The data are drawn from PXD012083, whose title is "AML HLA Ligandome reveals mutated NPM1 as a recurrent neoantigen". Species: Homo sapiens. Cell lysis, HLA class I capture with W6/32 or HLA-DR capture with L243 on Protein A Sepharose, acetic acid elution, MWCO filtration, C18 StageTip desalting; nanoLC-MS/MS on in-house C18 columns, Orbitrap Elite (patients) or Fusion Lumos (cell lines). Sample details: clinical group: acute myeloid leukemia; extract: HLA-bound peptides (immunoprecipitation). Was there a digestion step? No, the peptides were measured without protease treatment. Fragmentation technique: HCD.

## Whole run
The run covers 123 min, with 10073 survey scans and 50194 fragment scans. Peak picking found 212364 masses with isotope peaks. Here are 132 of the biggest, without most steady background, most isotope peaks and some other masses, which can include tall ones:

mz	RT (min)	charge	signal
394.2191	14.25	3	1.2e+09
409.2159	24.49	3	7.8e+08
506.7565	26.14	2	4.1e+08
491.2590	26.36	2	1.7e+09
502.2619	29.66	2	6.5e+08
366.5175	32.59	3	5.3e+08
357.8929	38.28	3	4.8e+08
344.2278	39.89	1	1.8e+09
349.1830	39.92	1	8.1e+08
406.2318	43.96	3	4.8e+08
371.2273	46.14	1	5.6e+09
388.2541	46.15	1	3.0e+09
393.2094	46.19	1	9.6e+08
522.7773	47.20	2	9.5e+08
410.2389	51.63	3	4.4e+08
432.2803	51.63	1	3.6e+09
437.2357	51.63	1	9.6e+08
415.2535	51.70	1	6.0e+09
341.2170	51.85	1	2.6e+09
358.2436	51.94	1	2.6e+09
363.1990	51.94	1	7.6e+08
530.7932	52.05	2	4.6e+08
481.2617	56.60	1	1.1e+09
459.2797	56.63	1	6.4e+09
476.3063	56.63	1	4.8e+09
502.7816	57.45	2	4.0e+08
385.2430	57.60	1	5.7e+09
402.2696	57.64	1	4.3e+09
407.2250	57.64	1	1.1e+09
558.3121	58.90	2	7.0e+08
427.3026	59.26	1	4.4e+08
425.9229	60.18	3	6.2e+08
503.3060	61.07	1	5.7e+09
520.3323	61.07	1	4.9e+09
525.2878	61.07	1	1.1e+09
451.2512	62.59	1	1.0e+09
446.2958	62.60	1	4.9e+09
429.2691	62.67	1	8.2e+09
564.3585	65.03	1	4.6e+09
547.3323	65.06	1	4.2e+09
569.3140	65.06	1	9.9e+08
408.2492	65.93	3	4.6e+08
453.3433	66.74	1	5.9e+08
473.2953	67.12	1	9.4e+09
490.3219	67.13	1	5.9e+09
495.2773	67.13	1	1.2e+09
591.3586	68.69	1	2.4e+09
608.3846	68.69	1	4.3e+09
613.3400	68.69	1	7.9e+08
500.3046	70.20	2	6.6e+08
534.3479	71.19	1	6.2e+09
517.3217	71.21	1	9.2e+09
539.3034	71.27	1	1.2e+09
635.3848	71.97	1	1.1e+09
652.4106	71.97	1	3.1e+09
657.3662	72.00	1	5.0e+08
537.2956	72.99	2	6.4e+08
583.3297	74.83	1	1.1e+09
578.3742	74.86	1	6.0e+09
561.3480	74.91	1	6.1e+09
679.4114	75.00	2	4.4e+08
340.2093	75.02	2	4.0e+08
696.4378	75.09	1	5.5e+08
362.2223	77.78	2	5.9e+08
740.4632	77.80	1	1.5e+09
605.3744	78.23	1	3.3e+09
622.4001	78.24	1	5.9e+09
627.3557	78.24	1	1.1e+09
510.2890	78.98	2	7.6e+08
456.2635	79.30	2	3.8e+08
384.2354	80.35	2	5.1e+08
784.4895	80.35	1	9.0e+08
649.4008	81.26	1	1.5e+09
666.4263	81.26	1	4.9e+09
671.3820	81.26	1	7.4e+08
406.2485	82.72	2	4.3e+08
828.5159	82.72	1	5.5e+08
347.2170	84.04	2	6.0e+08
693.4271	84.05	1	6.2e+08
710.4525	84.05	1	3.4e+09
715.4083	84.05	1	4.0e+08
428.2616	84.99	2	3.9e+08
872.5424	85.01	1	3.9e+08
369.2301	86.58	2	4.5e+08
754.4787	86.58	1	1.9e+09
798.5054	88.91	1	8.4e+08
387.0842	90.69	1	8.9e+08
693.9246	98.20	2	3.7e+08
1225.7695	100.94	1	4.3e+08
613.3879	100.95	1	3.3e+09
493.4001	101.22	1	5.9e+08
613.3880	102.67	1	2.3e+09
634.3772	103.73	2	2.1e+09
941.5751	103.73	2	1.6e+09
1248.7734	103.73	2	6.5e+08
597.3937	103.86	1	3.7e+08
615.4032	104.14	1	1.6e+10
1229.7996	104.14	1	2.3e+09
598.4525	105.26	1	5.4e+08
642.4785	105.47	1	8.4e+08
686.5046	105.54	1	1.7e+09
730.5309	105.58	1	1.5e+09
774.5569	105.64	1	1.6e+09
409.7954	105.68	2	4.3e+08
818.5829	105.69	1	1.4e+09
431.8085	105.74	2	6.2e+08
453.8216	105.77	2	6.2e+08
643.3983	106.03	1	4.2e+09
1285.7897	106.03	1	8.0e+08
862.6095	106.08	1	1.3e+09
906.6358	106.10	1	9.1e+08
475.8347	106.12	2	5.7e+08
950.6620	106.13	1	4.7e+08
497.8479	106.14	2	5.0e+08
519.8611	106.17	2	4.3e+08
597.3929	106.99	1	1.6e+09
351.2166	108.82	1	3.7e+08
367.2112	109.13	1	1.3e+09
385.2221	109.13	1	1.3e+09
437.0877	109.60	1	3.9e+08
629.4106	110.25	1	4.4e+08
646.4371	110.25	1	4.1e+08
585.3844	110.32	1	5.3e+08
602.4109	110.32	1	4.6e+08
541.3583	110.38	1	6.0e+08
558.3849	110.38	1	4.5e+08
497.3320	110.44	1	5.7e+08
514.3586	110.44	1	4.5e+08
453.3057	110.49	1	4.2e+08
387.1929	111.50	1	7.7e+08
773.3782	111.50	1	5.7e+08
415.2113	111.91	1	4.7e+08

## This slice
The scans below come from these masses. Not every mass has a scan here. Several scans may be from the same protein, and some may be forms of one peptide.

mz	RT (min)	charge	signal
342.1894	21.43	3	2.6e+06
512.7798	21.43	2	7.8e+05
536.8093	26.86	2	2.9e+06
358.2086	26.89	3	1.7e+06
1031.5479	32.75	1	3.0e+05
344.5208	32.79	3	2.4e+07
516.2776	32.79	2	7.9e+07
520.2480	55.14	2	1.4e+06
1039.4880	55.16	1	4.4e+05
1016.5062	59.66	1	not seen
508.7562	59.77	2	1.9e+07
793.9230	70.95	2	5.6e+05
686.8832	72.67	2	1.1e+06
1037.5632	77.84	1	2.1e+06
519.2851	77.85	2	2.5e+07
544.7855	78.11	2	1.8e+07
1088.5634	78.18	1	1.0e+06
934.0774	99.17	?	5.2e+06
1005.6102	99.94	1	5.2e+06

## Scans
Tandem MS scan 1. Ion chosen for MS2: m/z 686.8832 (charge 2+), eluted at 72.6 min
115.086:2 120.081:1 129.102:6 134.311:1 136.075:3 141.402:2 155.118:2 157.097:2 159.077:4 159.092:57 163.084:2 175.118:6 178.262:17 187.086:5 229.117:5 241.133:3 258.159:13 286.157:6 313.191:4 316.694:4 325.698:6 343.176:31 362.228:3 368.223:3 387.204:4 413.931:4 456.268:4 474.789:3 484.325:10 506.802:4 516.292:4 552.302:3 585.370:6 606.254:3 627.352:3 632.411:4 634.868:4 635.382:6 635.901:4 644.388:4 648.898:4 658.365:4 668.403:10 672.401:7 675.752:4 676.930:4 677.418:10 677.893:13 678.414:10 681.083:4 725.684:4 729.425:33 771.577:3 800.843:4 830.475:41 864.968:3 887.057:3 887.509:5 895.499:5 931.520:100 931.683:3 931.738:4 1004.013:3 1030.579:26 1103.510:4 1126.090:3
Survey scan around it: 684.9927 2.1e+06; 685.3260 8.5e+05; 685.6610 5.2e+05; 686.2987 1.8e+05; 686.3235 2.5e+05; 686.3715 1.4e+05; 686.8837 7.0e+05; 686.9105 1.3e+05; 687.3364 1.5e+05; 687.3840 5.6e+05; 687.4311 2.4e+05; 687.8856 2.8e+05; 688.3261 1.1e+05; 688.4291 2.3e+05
Likeliest peptide: GVWVTTGSTPVLR (99%)
Labelled peaks: y9 at 931.520; imm. W at 159.092; y8 at 830.475; y7 at 729.425; b3 at 343.176; y10 at 1030.579; internal VW-28 at 258.159; y4 at 484.325; y6 at 672.401; y1 at 175.118; internal VW at 286.157; y5 at 585.370; a2 at 129.102; internal WVT at 387.204; y12^2 at 658.365; internal TG at 159.077; b2 at 157.097

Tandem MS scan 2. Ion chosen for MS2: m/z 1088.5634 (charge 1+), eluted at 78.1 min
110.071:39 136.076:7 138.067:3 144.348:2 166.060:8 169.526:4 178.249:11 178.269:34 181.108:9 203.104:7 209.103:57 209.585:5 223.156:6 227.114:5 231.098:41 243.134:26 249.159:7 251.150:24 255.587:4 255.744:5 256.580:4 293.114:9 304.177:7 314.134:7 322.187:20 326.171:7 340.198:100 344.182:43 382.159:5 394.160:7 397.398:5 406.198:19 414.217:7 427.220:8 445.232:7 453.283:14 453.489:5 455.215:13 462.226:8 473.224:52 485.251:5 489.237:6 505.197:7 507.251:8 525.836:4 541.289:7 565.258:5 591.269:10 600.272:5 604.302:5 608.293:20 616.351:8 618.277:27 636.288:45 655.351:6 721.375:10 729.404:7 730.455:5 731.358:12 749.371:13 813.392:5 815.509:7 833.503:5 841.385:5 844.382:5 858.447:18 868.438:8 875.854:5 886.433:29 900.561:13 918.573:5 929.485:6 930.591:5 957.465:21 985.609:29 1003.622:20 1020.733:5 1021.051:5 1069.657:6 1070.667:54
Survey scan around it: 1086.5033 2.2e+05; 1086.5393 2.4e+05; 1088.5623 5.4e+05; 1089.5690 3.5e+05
Likeliest peptide: TELEYIHAL (99%)
Labelled peaks: y3 at 340.198; internal HA at 209.103; b4 at 473.224; b5 at 636.288; b3 at 344.182; b2 at 231.098; imm. H at 110.071; b7 at 886.433; b5-18 at 618.277; internal EL at 243.134; internal IH at 251.150; b8 at 957.465; a5 at 608.293; y3-18 at 322.187; internal LEY at 406.198; y4 at 453.283; b4-18 at 455.215; b6 at 749.371; b6-18 at 731.358; a6 at 721.375; internal EY at 293.114; internal HA-28 at 181.108; y5 at 616.351; a4 at 445.232; imm. Y at 136.076; internal YIH at 414.217; a2 at 203.104; internal IH-28 at 223.156; internal YIHA at 485.251

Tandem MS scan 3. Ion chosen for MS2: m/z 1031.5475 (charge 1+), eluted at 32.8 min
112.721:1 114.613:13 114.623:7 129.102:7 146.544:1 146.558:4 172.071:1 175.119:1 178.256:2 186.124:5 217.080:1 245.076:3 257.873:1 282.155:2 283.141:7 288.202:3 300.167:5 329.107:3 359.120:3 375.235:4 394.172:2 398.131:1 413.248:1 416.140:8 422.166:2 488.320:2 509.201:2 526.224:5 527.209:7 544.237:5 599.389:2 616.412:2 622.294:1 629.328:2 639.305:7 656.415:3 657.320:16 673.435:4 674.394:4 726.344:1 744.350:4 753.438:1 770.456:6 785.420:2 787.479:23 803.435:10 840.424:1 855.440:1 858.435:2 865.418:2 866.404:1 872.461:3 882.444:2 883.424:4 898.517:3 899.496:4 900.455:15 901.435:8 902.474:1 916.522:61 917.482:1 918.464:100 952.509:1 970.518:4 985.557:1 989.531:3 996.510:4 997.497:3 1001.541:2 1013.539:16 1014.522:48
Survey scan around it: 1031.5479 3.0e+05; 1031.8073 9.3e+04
Likeliest peptide: DENGKISRL (99%)
Labelled peaks: y8 at 916.522; p-17 at 1014.522; y7 at 787.479; p-18 at 1013.539; b6 at 657.320; b8 at 900.455; b4 at 416.140; b5-17 at 527.209; b6-18 at 639.305; y7-17 at 770.456; b5 at 544.237; b5-18 at 526.224; internal GK at 186.124; internal NGK at 300.167; b8-17 at 883.424; y8-17 at 899.496; b7 at 744.350; y6 at 673.435; y3 at 375.235; y6-17 at 656.415; b2 at 245.076; y8-18 at 898.517; b3 at 359.120; y2 at 288.202; a8 at 872.461; y5-17 at 599.389; b8-18 at 882.444; y4 at 488.320; a6 at 629.328; y5 at 616.412; internal NGKI at 413.248; b7-18 at 726.344; a2 at 217.080; b4-18 at 398.131; internal NG at 172.071

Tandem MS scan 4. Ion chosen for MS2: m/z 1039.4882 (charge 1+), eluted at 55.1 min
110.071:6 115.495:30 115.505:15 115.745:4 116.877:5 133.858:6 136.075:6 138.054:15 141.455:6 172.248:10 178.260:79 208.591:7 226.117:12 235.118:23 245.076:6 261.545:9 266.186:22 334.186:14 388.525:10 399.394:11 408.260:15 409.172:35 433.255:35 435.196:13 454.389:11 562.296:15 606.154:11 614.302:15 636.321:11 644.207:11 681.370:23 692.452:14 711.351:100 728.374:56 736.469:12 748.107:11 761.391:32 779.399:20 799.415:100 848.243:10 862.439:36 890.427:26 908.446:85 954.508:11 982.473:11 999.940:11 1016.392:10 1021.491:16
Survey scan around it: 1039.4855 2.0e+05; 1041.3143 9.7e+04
Likeliest peptide: (pyro)-QEAPPVREM (99%)
Labelled peaks: y7 at 799.415; y6-17 at 711.351; y6 at 728.374; a8 at 862.439; b4 at 409.172; b7 at 761.391; b8 at 890.427; p-18 at 1021.491; y5-17 at 614.302; y3 at 435.196

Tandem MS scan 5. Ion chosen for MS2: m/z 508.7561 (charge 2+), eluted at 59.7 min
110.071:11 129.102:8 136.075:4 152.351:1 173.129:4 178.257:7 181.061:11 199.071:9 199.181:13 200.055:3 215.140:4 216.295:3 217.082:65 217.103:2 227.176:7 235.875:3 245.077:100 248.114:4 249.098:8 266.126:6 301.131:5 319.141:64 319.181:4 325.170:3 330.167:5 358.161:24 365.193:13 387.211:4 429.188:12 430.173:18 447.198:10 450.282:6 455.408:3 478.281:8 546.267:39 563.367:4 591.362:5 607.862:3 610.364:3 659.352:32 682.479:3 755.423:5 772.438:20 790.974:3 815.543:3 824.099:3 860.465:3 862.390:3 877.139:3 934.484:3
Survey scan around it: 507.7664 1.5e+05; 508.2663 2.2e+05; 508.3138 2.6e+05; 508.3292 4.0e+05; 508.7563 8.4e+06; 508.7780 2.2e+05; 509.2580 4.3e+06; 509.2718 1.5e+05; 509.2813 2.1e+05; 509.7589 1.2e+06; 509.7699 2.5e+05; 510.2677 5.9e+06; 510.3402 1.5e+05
Likeliest peptide: DELIVQHY (99%)
Labelled peaks: b2 at 245.077; a2 at 217.082; y2 at 319.141; y4 at 546.267; y5 at 659.352; b3 at 358.161; y6 at 772.438; y3-17 at 430.173; internal VQH at 365.193; internal LI-28 at 199.181; y3-18 at 429.188; imm. H at 110.071; y3 at 447.198; internal LI at 227.176; internal QH at 266.126; a3 at 330.167; y2-18 at 301.131; imm. Y at 136.075

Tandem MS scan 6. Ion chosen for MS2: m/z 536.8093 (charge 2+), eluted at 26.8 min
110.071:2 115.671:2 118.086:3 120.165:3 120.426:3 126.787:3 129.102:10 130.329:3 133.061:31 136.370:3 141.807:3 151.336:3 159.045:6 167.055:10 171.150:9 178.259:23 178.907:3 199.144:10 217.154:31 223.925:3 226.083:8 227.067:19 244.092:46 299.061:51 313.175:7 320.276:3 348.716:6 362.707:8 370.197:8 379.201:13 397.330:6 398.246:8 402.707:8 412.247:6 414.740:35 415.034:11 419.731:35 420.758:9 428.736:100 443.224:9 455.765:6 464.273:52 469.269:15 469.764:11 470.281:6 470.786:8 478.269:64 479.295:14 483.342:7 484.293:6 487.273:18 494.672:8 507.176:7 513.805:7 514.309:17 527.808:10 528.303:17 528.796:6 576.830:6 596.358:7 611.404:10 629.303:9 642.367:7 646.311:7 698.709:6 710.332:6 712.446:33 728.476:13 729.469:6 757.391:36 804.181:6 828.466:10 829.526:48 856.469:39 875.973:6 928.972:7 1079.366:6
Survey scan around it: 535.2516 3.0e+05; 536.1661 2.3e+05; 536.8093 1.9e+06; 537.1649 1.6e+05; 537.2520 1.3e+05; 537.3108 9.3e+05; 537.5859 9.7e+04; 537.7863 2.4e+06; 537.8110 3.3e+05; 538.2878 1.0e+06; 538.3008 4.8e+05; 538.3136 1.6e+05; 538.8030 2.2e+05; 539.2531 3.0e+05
Likeliest peptide: DQTQRKVVV (99%)
Labelled peaks: b7^2 at 428.736; b8^2 at 478.269; y7 at 829.526; b2 at 244.092; b7 at 856.469; b6 at 757.391; b7-18^2 at 419.731; y2 at 217.154; b2-17 at 227.067; internal TQRK at 514.309; b8-18^2 at 469.269; y8^2 at 479.295; b6^2 at 379.201; y6 at 728.476; p-18^2 at 527.808; y2-18 at 199.144; a7 at 828.466; b5 at 629.303; b6-18^2 at 370.197; y8-17^2 at 470.786; b2-18 at 226.083; internal RKVV at 483.342; y1 at 118.086

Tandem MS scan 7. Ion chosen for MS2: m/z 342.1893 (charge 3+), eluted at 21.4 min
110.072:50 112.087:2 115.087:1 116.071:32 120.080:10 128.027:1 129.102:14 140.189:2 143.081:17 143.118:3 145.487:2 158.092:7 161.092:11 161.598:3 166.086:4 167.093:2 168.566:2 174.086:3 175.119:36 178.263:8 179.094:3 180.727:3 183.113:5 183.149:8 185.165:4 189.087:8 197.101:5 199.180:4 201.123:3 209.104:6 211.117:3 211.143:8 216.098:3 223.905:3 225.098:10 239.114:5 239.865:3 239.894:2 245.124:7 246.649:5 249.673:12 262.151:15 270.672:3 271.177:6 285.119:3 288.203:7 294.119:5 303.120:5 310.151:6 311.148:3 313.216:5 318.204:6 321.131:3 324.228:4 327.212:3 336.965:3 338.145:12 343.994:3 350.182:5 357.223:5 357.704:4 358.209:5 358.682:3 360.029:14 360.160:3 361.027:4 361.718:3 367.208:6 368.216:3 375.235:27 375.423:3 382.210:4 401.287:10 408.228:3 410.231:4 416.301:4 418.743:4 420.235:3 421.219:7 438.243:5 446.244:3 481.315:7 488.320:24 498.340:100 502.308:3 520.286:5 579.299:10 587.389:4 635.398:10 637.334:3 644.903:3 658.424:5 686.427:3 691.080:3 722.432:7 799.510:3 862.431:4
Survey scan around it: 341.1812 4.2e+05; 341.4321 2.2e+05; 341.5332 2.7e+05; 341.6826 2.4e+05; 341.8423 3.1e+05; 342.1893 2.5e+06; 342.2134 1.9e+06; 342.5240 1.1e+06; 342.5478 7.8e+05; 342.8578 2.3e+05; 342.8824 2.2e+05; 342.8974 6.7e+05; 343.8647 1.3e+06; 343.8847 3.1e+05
Likeliest peptide: STNSHPILR (99%)
Labelled peaks: y4 at 498.340; imm. H at 110.072; y1 at 175.119; y4^2 at 249.673; a2 at 161.092; y3 at 401.287; y5 at 635.398; b2 at 189.087; y1-17 at 158.092; y2 at 288.203; y4-17 at 481.315; y6 at 722.432; y5^2 at 318.204; y2-17 at 271.177; internal PIL at 324.228; y7-17^2 at 410.231; y7^2 at 418.743; b3-18 at 285.119; y6^2 at 361.718; imm. R-17 at 112.087

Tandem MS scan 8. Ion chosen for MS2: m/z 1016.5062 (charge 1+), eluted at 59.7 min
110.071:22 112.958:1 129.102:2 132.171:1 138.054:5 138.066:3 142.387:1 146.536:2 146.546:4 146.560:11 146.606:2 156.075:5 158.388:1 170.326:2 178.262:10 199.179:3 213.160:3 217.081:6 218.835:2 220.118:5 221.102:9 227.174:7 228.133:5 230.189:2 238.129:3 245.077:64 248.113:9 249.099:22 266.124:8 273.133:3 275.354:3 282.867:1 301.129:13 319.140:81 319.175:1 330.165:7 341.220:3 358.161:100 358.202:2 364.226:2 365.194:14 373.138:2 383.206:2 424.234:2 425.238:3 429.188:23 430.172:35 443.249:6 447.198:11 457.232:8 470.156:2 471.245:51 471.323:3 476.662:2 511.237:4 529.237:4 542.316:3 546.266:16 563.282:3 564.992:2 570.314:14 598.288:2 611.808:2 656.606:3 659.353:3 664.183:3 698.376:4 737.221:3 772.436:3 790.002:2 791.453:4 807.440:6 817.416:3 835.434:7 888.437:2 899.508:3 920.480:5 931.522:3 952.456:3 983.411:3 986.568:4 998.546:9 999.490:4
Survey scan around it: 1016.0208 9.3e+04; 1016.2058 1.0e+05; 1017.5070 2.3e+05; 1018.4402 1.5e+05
The same neutral mass as scan 5, in a different charge state and at about the same time. Recurring here: scan 5's b2, b3, y2, y3, y4, y5 and y6.
Likeliest peptide: DELIVQHY (99%)
Labelled peaks: b3 at 358.161; y2 at 319.140; b2 at 245.077; b4 at 471.245; y3-18 at 429.188; imm. H at 110.071; y4 at 546.266; internal VQH at 365.194; b5 at 570.314; y2-18 at 301.129; y3 at 447.198; internal QH at 266.124; b7 at 835.434; internal LI at 227.174; a3 at 330.165; a4 at 443.249; a7 at 807.440; a2 at 217.081; internal VQ at 228.133; b6 at 698.376; y4-17 at 529.237; b7-18 at 817.416; a5 at 542.316; y5 at 659.353; internal IVQ at 341.220; internal LI-28 at 199.179; internal IV at 213.160; internal QH-28 at 238.129; y6 at 772.436

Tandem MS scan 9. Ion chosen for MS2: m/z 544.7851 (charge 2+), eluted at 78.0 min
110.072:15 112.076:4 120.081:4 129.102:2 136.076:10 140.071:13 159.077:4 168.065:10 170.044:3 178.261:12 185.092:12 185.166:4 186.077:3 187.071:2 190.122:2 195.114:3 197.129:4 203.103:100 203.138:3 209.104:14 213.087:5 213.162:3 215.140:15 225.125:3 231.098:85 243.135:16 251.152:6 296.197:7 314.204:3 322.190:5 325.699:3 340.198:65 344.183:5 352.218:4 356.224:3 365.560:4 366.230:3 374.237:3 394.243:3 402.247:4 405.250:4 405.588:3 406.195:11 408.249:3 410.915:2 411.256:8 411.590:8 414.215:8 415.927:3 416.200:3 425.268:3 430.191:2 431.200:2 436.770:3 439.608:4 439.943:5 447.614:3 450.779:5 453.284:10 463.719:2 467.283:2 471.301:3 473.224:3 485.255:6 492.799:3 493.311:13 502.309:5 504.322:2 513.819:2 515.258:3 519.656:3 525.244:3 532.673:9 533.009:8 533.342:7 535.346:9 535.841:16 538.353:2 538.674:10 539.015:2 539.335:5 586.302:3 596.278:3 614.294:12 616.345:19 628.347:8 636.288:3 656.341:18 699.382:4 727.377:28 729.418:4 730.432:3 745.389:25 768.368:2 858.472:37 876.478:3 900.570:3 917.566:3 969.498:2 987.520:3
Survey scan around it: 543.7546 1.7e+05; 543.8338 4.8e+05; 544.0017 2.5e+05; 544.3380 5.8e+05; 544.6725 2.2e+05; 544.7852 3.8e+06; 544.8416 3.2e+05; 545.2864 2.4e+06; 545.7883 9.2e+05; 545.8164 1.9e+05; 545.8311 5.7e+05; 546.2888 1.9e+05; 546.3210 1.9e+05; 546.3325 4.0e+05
Same neutral mass as scan 2, at another charge and at about the same time. Recurring here: scan 2's b2, b3, b4, b5, y3, y4 and y5.
Likeliest peptide: TELEYIHAL (99%)
Labelled peaks: a2 at 203.103; b2 at 231.098; y3 at 340.198; y7 at 858.472; y6-18 at 727.377; y6 at 745.389; y5 at 616.345; internal EL at 243.135; imm. H at 110.072; internal EL-28 at 215.140; internal HA at 209.104; internal LEY at 406.195; y4 at 453.284; imm. Y at 136.076; internal YIH at 414.215; y8-18^2 at 485.255; internal IH at 251.152; b3 at 344.183; y3-18 at 322.190; b2-18 at 213.087; internal EL-18 at 225.125; y2 at 203.138; b4 at 473.224; y8 at 987.520; b5 at 636.288; y8-18 at 969.498

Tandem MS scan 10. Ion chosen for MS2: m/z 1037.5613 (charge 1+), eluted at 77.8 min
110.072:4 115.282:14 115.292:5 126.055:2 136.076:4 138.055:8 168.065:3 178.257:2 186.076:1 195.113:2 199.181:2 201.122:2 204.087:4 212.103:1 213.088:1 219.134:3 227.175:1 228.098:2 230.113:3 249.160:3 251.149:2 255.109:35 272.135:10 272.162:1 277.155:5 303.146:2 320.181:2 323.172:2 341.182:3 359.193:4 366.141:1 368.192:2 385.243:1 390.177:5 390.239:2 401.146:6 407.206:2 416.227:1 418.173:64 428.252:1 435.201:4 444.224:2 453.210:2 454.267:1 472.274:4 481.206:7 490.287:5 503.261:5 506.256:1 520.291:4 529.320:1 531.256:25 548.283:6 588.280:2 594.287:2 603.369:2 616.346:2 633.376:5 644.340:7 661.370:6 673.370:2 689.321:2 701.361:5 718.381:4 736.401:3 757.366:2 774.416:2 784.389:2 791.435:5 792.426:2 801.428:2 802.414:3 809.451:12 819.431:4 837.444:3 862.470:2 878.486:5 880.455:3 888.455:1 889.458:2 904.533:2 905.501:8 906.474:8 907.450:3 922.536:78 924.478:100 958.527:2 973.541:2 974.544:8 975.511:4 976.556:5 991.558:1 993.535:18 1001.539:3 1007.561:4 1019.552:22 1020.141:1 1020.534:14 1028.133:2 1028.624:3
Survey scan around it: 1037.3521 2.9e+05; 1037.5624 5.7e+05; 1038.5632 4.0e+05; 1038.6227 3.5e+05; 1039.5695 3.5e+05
Likeliest peptide: DRYLLGTSL (99%)
Labelled peaks: y8 at 922.536; b4-17 at 531.256; p-18 at 1019.552; p-17 at 1020.534; b2 at 272.135; b8 at 906.474; y8-17 at 905.501; b5-17 at 644.340; b4 at 548.283; b5 at 661.370; a5 at 633.376; b6-17 at 701.361; y5 at 490.287; a4 at 520.291; imm. Y at 136.076; y4-18 at 359.193; b3 at 435.201; y5-18 at 472.274; b6 at 718.381; b7 at 819.431; b7-17 at 802.414; y2 at 219.134; y3 at 320.181; y8-18 at 904.533; a3 at 407.206; internal YLL at 390.239; b8-17 at 889.458; b7-18 at 801.428; y6 at 603.369; y2-18 at 201.122; internal LGT at 272.162; internal LLGT at 385.243; b8-18 at 888.455

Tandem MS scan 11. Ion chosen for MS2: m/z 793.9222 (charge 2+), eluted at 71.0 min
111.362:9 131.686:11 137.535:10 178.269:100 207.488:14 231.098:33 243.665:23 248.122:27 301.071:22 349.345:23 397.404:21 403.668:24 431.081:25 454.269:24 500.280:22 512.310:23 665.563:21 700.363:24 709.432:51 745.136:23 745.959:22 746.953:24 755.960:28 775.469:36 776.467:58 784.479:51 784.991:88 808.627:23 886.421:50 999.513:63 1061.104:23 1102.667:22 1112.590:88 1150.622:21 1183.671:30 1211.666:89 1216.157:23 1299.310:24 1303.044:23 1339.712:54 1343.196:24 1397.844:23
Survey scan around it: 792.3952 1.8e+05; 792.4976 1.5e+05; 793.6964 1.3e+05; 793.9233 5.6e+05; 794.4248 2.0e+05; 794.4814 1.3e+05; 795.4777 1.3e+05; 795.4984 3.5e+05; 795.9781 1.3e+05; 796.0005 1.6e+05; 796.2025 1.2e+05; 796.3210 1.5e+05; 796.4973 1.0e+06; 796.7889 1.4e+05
Likeliest peptide: TRVLDDGELLVQQT (90%)
Labelled peaks: b11 at 1211.666; b10 at 1112.590; b9 at 999.513; b12 at 1339.712; b8 at 886.421; y2-17 at 231.098; a11 at 1183.671; y2 at 248.122; b6 at 700.363

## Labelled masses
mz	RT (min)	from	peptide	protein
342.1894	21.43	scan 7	STNSHPILR	FBXO11
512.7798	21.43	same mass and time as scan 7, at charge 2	STNSHPILR	FBXO11
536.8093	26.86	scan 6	DQTQRKVVV	EIF3M
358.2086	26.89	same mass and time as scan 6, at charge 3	DQTQRKVVV	EIF3M
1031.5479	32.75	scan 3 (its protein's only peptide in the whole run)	DENGKISRL	RPS27A (rests on one peptide)
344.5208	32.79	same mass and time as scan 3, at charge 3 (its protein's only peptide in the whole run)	DENGKISRL	RPS27A (rests on one peptide)
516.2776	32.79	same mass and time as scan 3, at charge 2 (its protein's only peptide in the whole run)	DENGKISRL	RPS27A (rests on one peptide)
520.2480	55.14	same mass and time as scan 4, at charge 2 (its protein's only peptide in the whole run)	(pyro)-QEAPPVREM	LRRC27 (rests on one peptide)
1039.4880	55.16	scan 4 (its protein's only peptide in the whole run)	(pyro)-QEAPPVREM	LRRC27 (rests on one peptide)
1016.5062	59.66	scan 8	DELIVQHY	EXOC4
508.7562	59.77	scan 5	DELIVQHY	EXOC4
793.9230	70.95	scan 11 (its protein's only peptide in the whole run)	TRVLDDGELLVQQT	NSF (rests on one peptide)
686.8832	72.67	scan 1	GVWVTTGSTPVLR	FBXO11
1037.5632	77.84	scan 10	DRYLLGTSL	ASS1
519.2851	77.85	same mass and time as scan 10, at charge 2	DRYLLGTSL	ASS1
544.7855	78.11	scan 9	TELEYIHAL	EXOC4
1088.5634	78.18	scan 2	TELEYIHAL	EXOC4
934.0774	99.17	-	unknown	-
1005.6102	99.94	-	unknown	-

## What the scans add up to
- Scans 1 and 7: 2 peptides of F-box only protein 11 (FBXO11, Q86XK2). These scans cover residues 619-631 and 761-769 of its 927 residues.
- Scans 2, 5, 8 and 9: 2 peptides of Exocyst complex component 4 (EXOC4, Q96A65). These scans cover residues 59-66 and 921-929 of its 974 residues.